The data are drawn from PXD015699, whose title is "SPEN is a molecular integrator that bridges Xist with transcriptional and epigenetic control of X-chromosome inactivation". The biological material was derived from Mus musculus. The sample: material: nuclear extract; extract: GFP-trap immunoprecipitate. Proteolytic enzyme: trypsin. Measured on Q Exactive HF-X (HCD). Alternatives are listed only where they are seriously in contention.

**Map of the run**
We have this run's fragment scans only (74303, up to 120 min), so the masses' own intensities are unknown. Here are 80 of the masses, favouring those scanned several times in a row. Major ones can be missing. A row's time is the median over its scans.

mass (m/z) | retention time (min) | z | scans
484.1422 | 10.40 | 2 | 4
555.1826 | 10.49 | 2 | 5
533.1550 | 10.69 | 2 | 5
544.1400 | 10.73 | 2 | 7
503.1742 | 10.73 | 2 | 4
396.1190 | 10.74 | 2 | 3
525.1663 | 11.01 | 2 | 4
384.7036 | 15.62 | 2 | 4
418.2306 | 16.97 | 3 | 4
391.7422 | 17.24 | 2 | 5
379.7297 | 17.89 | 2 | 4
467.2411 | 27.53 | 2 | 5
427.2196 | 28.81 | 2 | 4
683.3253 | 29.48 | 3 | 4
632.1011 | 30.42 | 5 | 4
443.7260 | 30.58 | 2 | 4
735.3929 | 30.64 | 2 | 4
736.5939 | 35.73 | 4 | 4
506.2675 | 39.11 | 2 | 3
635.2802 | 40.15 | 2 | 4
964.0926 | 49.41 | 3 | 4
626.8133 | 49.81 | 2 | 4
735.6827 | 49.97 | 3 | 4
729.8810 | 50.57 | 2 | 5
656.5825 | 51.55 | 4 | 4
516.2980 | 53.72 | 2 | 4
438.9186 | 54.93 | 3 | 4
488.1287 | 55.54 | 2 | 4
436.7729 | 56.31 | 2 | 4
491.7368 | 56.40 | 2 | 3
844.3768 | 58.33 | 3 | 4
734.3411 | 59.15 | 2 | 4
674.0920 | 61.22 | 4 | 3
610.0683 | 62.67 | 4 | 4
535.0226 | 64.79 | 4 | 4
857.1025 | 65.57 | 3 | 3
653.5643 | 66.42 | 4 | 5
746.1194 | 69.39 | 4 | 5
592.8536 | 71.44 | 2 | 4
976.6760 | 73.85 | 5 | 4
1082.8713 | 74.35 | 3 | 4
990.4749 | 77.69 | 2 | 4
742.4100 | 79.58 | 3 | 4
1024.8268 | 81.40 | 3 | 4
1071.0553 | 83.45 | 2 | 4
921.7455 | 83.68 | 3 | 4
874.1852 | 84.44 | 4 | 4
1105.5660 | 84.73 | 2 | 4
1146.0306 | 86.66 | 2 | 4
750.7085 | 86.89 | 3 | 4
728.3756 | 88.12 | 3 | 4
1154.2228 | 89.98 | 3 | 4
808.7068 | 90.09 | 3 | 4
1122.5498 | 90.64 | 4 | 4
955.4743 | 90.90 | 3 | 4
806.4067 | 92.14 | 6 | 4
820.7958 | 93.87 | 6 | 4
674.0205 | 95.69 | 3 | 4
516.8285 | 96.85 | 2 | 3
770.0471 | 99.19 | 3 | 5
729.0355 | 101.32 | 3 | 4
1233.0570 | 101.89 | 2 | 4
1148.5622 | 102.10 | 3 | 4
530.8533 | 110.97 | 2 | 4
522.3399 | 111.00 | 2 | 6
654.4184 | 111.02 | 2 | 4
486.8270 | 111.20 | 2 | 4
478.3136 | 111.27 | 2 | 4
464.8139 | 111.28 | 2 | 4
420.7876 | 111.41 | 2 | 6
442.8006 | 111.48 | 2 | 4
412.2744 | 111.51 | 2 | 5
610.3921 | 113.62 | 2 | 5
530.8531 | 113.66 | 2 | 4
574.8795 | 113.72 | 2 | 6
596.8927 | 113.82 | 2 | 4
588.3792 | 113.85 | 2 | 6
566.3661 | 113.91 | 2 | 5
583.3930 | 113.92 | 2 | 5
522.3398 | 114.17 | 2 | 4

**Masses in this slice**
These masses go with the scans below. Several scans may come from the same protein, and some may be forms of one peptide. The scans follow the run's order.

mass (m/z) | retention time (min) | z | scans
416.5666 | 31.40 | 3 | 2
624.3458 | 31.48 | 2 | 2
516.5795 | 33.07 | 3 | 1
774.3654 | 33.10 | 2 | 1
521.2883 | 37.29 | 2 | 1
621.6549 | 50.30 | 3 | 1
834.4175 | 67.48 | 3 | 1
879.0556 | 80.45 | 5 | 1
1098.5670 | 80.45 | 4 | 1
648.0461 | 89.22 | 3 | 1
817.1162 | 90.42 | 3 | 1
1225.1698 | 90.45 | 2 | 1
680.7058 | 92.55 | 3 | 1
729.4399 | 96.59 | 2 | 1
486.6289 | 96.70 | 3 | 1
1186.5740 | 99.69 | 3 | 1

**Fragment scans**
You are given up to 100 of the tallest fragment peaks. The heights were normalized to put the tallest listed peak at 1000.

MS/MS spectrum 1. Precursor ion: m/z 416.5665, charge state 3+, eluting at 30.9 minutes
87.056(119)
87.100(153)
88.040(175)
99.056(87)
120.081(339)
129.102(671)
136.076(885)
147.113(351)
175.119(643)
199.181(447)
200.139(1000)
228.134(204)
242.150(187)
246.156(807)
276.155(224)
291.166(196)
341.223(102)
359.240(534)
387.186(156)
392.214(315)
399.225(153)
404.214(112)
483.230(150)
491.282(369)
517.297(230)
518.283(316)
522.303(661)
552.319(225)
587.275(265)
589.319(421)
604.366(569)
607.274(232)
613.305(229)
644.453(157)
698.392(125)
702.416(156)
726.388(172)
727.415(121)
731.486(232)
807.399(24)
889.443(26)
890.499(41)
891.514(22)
Peptide call: GSGRPASLYLAR
Match confidence: very strong
Protein: Dedicator of cytokinesis protein 6 (Dock6, Q8VDR9)
Ion assignments: {"Imm-Y": 136.08, "y1": 175.12, "y2": 246.16, "y3": 359.24, "y4": 522.30, "y10++": 552.32, "b7": 613.31, "a8": 698.39, "b8": 726.39, "b9": 889.44}

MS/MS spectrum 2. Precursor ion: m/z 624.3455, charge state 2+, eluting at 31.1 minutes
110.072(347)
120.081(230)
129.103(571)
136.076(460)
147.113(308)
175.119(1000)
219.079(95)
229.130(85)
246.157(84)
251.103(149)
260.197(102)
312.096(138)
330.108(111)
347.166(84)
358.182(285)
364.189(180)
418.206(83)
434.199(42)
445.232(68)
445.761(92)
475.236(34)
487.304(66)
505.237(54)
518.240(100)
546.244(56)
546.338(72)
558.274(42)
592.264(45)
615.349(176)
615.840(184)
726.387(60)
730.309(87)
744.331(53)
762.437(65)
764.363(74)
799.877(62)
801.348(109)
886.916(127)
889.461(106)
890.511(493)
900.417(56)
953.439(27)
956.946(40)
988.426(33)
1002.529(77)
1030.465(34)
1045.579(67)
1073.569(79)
Same neutral mass as scan 1, at another charge and at about the same time. The peaks in common include that scan's b8, b9, y1 and y2.
Peptide call: GSGRPASLYLAR
Match confidence: strong
Protein: Dedicator of cytokinesis protein 6 (Dock6, Q8VDR9)
Ion assignments: {"Imm-Y": 136.08, "y1": 175.12, "y2-NH3": 229.13, "y2": 246.16, "b4": 358.18, "int SLY": 364.19, "b9++": 445.23, "y8++": 445.76, "p-H2O++": 615.35, "p-NH3++": 615.84, "b8": 726.39, "b9": 889.46, "y8": 890.51, "b10": 1002.53, "a11": 1045.58, "b11": 1073.57}

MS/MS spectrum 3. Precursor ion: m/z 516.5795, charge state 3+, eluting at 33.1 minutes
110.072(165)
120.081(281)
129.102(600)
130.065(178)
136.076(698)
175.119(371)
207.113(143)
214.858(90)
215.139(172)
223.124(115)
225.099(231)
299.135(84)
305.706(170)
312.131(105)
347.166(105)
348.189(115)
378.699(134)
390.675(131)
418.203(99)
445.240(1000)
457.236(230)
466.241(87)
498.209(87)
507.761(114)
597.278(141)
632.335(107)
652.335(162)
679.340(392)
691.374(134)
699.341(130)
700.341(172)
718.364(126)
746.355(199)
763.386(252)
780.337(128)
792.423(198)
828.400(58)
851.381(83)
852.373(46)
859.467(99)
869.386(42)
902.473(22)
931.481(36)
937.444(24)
Peptide call: SHSWVNSAYAPGGSK
Match confidence: very strong
Protein: Dedicator of cytokinesis protein 6 (Dock6, Q8VDR9)
Ion assignments: {"Imm-H": 110.07, "y1-H2O": 129.10, "Imm-Y": 136.08, "y5++": 223.12, "b2": 225.10, "int PGGS": 299.14, "b3": 312.13, "y4": 348.19, "b7-H2O++": 390.68, "y5": 445.24, "b4": 498.21, "b5": 597.28, "y7": 679.34, "b7-H2O": 780.34, "b8-H2O": 851.38, "b8": 869.39}

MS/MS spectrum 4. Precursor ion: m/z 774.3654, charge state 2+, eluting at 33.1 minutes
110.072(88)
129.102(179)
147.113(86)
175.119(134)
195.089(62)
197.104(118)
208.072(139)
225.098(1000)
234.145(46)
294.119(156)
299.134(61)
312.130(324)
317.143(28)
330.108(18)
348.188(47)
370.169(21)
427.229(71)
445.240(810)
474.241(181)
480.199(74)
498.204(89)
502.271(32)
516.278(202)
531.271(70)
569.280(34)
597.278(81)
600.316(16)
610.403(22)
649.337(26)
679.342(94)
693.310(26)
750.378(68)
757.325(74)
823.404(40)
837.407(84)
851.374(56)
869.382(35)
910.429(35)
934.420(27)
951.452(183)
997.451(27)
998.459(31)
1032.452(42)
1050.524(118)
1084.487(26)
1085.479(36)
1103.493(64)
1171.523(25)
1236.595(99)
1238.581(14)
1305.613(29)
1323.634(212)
The same neutral mass as scan 3, at another charge and at about the same time. The peaks in common include that scan's b2, b3, b5, b8, y4, y5 and y7.
Peptide call: SHSWVNSAYAPGGSK
Match confidence: very strong
Protein: Dedicator of cytokinesis protein 6 (Dock6, Q8VDR9)
Ion assignments: {"Imm-H": 110.07, "y1-H2O": 129.10, "y1": 147.11, "a2": 197.10, "b2": 225.10, "y2": 234.15, "b3-H2O": 294.12, "int PGGS": 299.13, "b3": 312.13, "y4": 348.19, "y5-H2O": 427.23, "y5": 445.24, "b4-H2O": 480.20, "y6": 516.28, "a5": 569.28, "b5": 597.28, "y7": 679.34, "b6-H2O": 693.31, "y8": 750.38, "y9": 837.41, "b8-H2O": 851.37, "b8": 869.38, "y10-NH3": 934.42, "y10": 951.45, "b9": 1032.45, "y11": 1050.52, "b10-H2O": 1085.48, "b10": 1103.49, "y12": 1236.60, "y13-H2O": 1305.61, "y13": 1323.63}

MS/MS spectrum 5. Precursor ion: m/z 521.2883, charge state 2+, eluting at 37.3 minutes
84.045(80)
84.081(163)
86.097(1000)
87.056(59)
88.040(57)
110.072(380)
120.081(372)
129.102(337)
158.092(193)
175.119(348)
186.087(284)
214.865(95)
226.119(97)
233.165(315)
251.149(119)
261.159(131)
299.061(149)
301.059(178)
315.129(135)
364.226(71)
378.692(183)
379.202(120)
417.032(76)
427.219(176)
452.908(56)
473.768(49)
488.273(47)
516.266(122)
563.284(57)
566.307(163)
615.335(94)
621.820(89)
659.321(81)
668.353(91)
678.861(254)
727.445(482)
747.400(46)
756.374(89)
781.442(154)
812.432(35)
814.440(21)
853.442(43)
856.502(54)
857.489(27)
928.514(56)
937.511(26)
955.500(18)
Peptide call: NAEPTLLQR
Match confidence: strong
Protein: Dedicator of cytokinesis protein 6 (Dock6, Q8VDR9)
Ion assignments: {"Imm-E-H2O": 84.05, "Imm-L/I": 86.10, "a1": 87.06, "a2": 158.09, "y1": 175.12, "b2": 186.09, "b3": 315.13, "y6++": 364.23, "y6": 727.45}

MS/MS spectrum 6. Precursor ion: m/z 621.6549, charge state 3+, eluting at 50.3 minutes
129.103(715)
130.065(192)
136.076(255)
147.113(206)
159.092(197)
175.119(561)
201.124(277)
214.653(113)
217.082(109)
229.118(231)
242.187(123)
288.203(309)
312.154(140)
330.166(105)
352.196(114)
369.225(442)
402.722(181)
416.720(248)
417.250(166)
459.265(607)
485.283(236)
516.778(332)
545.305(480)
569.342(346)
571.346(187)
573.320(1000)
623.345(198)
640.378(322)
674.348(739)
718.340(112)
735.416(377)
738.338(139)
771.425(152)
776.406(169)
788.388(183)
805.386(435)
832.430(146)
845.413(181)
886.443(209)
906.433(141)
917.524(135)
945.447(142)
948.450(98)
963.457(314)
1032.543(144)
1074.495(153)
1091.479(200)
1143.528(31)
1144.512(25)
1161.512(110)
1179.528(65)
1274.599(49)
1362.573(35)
Peptide call: LKETVLSEGTMEQELR
Match confidence: very strong
Protein: Dedicator of cytokinesis protein 6 (Dock6, Q8VDR9)
Ion assignments: {"y1": 175.12, "b2": 242.19, "y2": 288.20, "int ETV-H2O": 312.15, "int ETV": 330.17, "y3": 417.25, "y4": 545.31, "b5": 571.35, "y5": 674.35, "b14++": 788.39, "y6": 805.39, "y7": 906.43, "y8-H2O": 945.45, "y8": 963.46, "y9-H2O": 1074.50, "y10-H2O": 1161.51, "y10": 1179.53, "y11-H2O": 1274.60}

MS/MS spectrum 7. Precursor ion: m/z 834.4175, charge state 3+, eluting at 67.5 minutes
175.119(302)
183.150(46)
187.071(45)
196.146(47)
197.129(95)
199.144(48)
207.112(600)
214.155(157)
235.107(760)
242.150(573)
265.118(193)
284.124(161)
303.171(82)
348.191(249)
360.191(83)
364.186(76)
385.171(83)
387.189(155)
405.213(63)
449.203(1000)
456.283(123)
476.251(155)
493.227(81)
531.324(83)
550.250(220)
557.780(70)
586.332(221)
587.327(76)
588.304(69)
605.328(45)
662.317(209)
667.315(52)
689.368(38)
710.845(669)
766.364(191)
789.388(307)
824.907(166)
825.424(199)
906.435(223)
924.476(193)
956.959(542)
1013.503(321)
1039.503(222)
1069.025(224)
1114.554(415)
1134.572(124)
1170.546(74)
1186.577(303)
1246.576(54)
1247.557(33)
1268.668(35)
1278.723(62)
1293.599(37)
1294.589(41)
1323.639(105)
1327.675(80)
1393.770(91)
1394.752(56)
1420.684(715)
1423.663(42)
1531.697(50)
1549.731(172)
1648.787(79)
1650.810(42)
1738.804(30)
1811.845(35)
Peptide call: AYIQITYVEPHFDTYELKDR
Match confidence: very strong
Protein: Dedicator of cytokinesis protein 6 (Dock6, Q8VDR9)
Ion assignments: {"y1": 175.12, "a2": 207.11, "int IQ-CO": 214.16, "b2": 235.11, "int IQ": 242.15, "int TY": 265.12, "b3": 348.19, "int TYV": 364.19, "int YIQ": 405.21, "int IQIT": 456.28, "b4": 476.25, "int TYVE": 493.23, "y4": 531.32, "y10++": 662.32, "y11++": 710.85, "y12-H2O++": 766.36, "b13++": 789.39, "y13++": 824.91, "y14++": 906.44, "y7": 924.48, "y15++": 956.96, "y16++": 1013.50, "y8": 1039.50, "y17-NH3++": 1069.03, "y9": 1186.58, "y10": 1323.64, "y11": 1420.68, "y12-H2O": 1531.70, "y12": 1549.73, "y13": 1648.79, "y14": 1811.85}

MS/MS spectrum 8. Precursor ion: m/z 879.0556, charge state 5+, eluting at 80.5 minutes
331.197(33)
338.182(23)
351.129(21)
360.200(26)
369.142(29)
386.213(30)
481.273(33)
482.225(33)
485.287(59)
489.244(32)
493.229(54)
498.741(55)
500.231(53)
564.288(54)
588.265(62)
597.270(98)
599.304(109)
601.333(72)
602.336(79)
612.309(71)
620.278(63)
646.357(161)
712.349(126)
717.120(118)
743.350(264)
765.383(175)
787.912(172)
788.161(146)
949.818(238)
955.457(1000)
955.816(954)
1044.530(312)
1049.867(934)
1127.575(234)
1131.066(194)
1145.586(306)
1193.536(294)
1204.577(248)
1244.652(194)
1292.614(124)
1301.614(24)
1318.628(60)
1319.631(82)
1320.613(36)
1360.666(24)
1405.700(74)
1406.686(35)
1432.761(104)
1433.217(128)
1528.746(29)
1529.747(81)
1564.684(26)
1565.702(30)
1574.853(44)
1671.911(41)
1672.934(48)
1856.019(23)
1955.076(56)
Peptide call: ILGFSQPDSSLVPSVPAVSVHRDEQNLLLVHTPDMPENPR
Match confidence: weak
Protein: GTPase Era, mitochondrial (Eral1, Q9CZU4), if the peptide is right
Ion assignments: {"int VHT": 338.18, "y3": 386.21, "int PDSSL": 500.23, "y10-H2O++": 588.27, "y10++": 597.27, "int PDSSLV": 599.30, "y5": 612.31, "b6": 646.36, "y6": 743.35, "y28+++": 1049.87, "b11-H2O": 1127.58, "b11": 1145.59, "y10": 1193.54, "b12": 1244.65, "y11": 1292.61, "y12": 1405.70}

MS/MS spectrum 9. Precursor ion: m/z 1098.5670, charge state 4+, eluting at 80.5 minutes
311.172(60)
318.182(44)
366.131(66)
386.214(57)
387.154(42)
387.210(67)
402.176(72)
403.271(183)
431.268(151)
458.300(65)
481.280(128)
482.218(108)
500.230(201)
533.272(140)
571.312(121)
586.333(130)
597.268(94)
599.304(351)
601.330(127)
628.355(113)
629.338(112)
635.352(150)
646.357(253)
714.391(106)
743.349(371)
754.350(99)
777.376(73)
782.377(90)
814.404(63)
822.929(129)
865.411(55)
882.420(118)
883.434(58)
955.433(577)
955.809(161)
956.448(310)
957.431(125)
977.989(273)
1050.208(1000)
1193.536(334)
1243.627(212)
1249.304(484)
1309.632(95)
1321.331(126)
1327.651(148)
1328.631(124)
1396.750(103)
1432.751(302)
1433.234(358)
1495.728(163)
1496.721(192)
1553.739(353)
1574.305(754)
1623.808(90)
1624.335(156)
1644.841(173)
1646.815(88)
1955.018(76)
Peptide call: ILGFSQPDSSLVPSVPAVSVHRDEQNLLLVHTPDMPENPR
Match confidence: weak
Protein: GTPase Era, mitochondrial (Eral1, Q9CZU4), if the peptide is right
Ion assignments: {"int LGF": 318.18, "y3": 386.21, "int PDSS": 387.15, "a4": 403.27, "b4": 431.27, "y10++": 597.27, "int PDSSLV": 599.30, "b6-NH3": 629.34, "b6": 646.36, "y6": 743.35, "y8": 955.43, "y10": 1193.54, "y34+++": 1249.30, "y28++": 1574.31}

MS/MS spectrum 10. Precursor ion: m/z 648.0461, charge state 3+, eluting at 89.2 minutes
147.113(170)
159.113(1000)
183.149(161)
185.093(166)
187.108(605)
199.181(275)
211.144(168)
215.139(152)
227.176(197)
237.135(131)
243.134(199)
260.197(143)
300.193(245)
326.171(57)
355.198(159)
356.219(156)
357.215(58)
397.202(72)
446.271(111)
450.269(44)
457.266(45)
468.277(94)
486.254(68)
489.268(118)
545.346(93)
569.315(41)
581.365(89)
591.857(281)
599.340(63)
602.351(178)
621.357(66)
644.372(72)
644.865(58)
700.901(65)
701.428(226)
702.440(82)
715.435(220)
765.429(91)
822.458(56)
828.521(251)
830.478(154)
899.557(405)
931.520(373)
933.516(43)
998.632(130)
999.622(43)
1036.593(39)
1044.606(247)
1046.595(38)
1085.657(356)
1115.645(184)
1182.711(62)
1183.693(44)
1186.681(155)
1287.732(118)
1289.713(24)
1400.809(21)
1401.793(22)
Peptide call: SVLLELTAALTEGVVNGKK
Match confidence: very strong
Protein: GTPase Era, mitochondrial (Eral1, Q9CZU4)
Ion assignments: {"y1": 147.11, "a2": 159.11, "b2": 187.11, "int LL-CO": 199.18, "int LT": 215.14, "int LL": 227.18, "int LE": 243.13, "b3": 300.19, "int LLE": 356.22, "int LTAA": 357.22, "y4": 446.27, "y9-H2O++": 457.27, "y5": 545.35, "y13++": 644.37, "y14++": 700.90, "y7": 701.43, "y15++": 765.43, "y8": 830.48, "y9": 931.52, "y10": 1044.61, "y11": 1115.65, "y12": 1186.68, "y13": 1287.73, "y14": 1400.81}

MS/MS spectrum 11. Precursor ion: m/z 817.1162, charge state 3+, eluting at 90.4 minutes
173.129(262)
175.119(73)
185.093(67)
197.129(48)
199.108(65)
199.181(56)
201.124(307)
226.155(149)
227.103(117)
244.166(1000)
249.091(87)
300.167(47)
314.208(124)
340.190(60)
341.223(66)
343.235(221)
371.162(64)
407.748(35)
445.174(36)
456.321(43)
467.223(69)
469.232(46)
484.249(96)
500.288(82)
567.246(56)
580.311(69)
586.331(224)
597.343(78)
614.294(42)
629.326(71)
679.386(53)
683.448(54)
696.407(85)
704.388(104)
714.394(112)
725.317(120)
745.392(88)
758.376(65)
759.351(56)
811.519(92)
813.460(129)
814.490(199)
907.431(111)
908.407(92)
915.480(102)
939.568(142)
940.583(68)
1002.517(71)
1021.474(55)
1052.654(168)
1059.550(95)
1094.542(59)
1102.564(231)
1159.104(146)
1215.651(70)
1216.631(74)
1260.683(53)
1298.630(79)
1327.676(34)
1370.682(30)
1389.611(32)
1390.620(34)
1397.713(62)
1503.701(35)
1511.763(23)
Peptide call: TVIWEEGPSGELVIQQNLLVPK
Match confidence: very strong
Protein: GTPase Era, mitochondrial (Eral1, Q9CZU4)
Ion assignments: {"a2": 173.13, "int PS": 185.09, "int VP": 197.13, "b2": 201.12, "y2-H2O": 226.16, "y2": 244.17, "b3": 314.21, "y3": 343.24, "int WEE": 445.17, "y4": 456.32, "b4": 500.29, "b5": 629.33, "y6": 683.45, "b6": 758.38, "y8": 939.57, "y9": 1052.65, "b12": 1298.63, "b13": 1397.71}

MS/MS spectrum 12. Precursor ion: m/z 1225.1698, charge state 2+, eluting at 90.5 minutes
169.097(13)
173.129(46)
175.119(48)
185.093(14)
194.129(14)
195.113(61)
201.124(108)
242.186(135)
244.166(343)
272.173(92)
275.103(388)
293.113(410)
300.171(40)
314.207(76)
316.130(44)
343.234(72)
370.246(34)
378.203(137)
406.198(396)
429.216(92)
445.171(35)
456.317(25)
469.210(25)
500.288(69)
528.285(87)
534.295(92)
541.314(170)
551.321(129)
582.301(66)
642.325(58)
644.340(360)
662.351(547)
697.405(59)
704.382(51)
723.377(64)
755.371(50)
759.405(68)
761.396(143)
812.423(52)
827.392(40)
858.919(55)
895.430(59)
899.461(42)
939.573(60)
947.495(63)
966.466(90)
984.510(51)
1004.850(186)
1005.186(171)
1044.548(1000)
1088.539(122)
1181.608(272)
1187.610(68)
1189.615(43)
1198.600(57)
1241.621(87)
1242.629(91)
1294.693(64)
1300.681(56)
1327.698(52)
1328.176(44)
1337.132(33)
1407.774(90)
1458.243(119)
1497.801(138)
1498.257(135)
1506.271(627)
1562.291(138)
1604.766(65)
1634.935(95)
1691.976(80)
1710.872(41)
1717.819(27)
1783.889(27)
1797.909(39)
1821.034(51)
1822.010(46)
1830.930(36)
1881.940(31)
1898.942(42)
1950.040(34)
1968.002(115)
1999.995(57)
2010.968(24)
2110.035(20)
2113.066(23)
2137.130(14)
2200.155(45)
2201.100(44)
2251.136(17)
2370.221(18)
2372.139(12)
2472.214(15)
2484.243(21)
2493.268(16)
The same neutral mass as scan 11, in a different charge state and at about the same time. Shared peaks include scan 11's b2, b3, b4, y2, y3, y4 and y8.
Peptide call: TVIWEEGPSGELVIQQNLLVPK
Match confidence: strong
Protein: GTPase Era, mitochondrial (Eral1, Q9CZU4)
Ion assignments: {"a2": 173.13, "b2": 201.12, "y2": 244.17, "b3": 314.21, "y3": 343.23, "y4": 456.32, "b4": 500.29, "y8": 939.57, "y15": 1634.94, "y16": 1691.98, "y17": 1821.03, "y18": 1950.04}

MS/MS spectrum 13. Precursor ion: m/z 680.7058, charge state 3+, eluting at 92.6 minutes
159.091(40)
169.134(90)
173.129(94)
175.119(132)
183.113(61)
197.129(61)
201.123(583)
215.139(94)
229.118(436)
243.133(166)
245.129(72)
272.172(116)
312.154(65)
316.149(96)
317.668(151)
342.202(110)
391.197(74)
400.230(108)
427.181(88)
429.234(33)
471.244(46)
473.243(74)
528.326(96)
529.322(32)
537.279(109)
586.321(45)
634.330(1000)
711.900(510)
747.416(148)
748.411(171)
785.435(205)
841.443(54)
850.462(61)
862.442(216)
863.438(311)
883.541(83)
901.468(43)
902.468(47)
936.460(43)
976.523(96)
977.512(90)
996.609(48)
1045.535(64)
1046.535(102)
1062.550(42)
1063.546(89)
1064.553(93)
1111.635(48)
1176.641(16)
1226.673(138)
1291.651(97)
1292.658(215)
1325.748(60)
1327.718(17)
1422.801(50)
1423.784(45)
Peptide call: DLIEFPVDDLELLKQPR
Match confidence: very strong
Protein: Dedicator of cytokinesis protein 6 (Dock6, Q8VDR9)
Ion assignments: {"y1": 175.12, "a2": 201.12, "b2": 229.12, "y2": 272.17, "int PVD": 312.15, "b3": 342.20, "y3": 400.23, "int PVDD": 427.18, "b4": 471.24, "y4": 528.33, "y12++": 711.90, "y13++": 785.44, "y14-NH3++": 841.44, "y7": 883.54, "y8": 996.61, "y9": 1111.64, "y10": 1226.67, "y11": 1325.75, "y12": 1422.80}
Further peaks fit a co-eluting peptide: KFDPFLDLSLDIPSQFR, 3+, precursor 680.03. Ions: b3 391.20, y4 537.28, y5 634.33, y6 747.42, y7 862.44, y9 1062.55, b9 1063.55, b11 1291.65

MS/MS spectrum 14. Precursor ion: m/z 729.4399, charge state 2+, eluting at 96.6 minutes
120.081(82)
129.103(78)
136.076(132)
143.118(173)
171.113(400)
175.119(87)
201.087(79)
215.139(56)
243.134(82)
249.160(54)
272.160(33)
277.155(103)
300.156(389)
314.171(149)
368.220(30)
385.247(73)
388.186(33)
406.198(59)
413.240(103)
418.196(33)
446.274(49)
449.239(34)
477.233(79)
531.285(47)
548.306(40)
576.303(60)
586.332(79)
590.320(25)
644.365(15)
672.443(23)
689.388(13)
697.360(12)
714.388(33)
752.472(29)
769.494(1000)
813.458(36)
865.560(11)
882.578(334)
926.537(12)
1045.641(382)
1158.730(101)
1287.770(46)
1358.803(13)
Peptide call: VAELYLPLLSLAR
Match confidence: very strong
Protein: Dedicator of cytokinesis protein 6 (Dock6, Q8VDR9)
Ion assignments: {"Imm-Y": 136.08, "a2": 143.12, "b2": 171.11, "y1": 175.12, "int AE": 201.09, "int EL-CO": 215.14, "int EL": 243.13, "int LY-CO": 249.16, "a3": 272.16, "int LY": 277.16, "b3": 300.16, "int AEL": 314.17, "y7++": 385.25, "int ELY-H2O": 388.19, "int ELY": 406.20, "b4": 413.24, "y4": 446.27, "int AELY": 477.23, "a5": 548.31, "b5": 576.30, "y6": 672.44, "b6": 689.39, "y7-NH3": 752.47, "y7": 769.49, "y8": 882.58, "y9": 1045.64, "y10": 1158.73, "y11": 1287.77, "y12": 1358.80}

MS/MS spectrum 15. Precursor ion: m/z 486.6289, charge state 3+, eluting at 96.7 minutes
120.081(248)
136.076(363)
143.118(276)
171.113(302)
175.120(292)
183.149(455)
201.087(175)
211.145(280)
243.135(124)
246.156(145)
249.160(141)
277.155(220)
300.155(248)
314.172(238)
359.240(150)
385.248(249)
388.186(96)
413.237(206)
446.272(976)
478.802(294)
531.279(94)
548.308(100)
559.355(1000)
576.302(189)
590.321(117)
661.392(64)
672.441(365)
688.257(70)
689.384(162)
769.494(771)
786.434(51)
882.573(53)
The same neutral mass as scan 14, at another charge and at about the same time. Shared peaks include scan 14's b5, b6, y1, y4, y6, y7, y7++ and y8.
Peptide call: VAELYLPLLSLAR
Match confidence: very strong
Protein: Dedicator of cytokinesis protein 6 (Dock6, Q8VDR9)
Ion assignments: {"Imm-Y": 136.08, "a2": 143.12, "b2": 171.11, "y1": 175.12, "int LP-CO": 183.15, "int AE": 201.09, "int LP": 211.15, "int EL": 243.14, "y2": 246.16, "int LY-CO": 249.16, "int LY": 277.16, "b3": 300.16, "int AEL": 314.17, "y3": 359.24, "y7++": 385.25, "b4": 413.24, "y4": 446.27, "a5": 548.31, "y5": 559.36, "b5": 576.30, "a6": 661.39, "y6": 672.44, "b6": 689.38, "y7": 769.49, "b7": 786.43, "y8": 882.57}

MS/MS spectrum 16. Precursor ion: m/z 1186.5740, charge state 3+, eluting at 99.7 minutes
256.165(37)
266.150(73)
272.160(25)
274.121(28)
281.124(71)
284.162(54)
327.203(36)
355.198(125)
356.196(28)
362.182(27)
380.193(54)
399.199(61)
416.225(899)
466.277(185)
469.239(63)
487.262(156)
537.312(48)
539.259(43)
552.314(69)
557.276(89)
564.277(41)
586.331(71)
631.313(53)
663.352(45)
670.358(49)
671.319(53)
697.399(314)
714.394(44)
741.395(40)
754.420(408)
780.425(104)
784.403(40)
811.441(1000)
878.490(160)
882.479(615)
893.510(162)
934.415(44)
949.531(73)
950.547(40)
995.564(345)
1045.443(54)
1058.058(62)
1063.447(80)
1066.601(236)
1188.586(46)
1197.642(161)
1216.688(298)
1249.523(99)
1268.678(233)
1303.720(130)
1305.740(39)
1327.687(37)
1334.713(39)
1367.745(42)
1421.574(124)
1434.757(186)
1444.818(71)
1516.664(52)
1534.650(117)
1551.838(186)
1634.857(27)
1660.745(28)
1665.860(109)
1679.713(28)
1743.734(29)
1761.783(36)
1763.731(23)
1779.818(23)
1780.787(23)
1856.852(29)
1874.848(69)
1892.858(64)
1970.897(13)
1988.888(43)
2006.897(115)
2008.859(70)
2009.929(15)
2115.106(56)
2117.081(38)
Peptide call: LASMLDSDTEGEGDIGSTINPSVAMAIAGGPLAPGSR
Match confidence: very strong
Protein: Dedicator of cytokinesis protein 6 (Dock6, Q8VDR9)
Ion assignments: {"int PSV-H2O": 266.15, "b3": 272.16, "int AMA": 274.12, "int PSV": 284.16, "int PSVA": 355.20, "y4-NH3": 399.20, "y4": 416.23, "y5": 487.26, "int PSVAMA": 557.28, "b6": 631.31, "y7": 697.40, "y8": 754.42, "y9": 811.44, "y10": 882.48, "b9": 934.42, "y11": 995.56, "b10-H2O": 1045.44, "y12": 1066.60, "y13": 1197.64, "b12": 1249.52, "y14": 1268.68, "y15": 1367.75, "b14": 1421.57, "b15": 1534.65, "y17": 1551.84, "y18": 1665.86, "b19": 1892.86, "b20-H2O": 1988.89, "b20": 2006.90}
Further peaks fit a co-eluting peptide: AIALGEGPALPAGVQVPTGPQTVMSPGLAPMLAPPPR, 3+, precursor 1186.98. Ions: b3 256.17, y4 466.28, y5 537.31, b9 780.43, y8 878.49, b10 893.51, y9 949.53, y12 1216.69, y13 1303.72, y14 1434.76, b16 1444.82, y21 2115.11

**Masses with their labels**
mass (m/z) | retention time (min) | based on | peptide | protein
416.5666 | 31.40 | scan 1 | GSGRPASLYLAR | Dock6
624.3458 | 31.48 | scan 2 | GSGRPASLYLAR | Dock6
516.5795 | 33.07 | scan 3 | SHSWVNSAYAPGGSK | Dock6
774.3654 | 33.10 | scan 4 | SHSWVNSAYAPGGSK | Dock6
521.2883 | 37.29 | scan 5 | NAEPTLLQR | Dock6
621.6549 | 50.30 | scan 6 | LKETVLSEGTMEQELR | Dock6
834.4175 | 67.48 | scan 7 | AYIQITYVEPHFDTYELKDR | Dock6
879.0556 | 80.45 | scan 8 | ILGFSQPDSSLVPSVPAVSVHRDEQNLLLVHTPDMPENPR (uncertain) | Eral1, if the peptide is right
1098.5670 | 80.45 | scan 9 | ILGFSQPDSSLVPSVPAVSVHRDEQNLLLVHTPDMPENPR (uncertain) | Eral1, if the peptide is right
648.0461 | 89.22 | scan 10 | SVLLELTAALTEGVVNGKK | Eral1
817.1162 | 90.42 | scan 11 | TVIWEEGPSGELVIQQNLLVPK | Eral1
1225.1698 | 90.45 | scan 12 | TVIWEEGPSGELVIQQNLLVPK | Eral1
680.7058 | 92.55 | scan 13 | DLIEFPVDDLELLKQPR | Dock6
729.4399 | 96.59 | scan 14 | VAELYLPLLSLAR | Dock6
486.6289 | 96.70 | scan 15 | VAELYLPLLSLAR | Dock6
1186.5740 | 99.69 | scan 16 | LASMLDSDTEGEGDIGSTINPSVAMAIAGGPLAPGSR | Dock6

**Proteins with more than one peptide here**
- Scans 1, 2, 3, 4, 5, 6, 7, 13, 14, 15 and 16: 8 peptides of Dedicator of cytokinesis protein 6 (Dock6, Q8VDR9). These scans cover residues 74-90, 741-756, 864-875, 909-923, 1194-1206, 1225-1261, 1296-1304 and 1851-1870 of its 2080 residues.
- Scans 10, 11 and 12: 2 peptides of GTPase Era, mitochondrial (Eral1, Q9CZU4). These scans cover residues 245-263 and 372-393 of its 437 residues. Scans 8 and 9 may belong here too.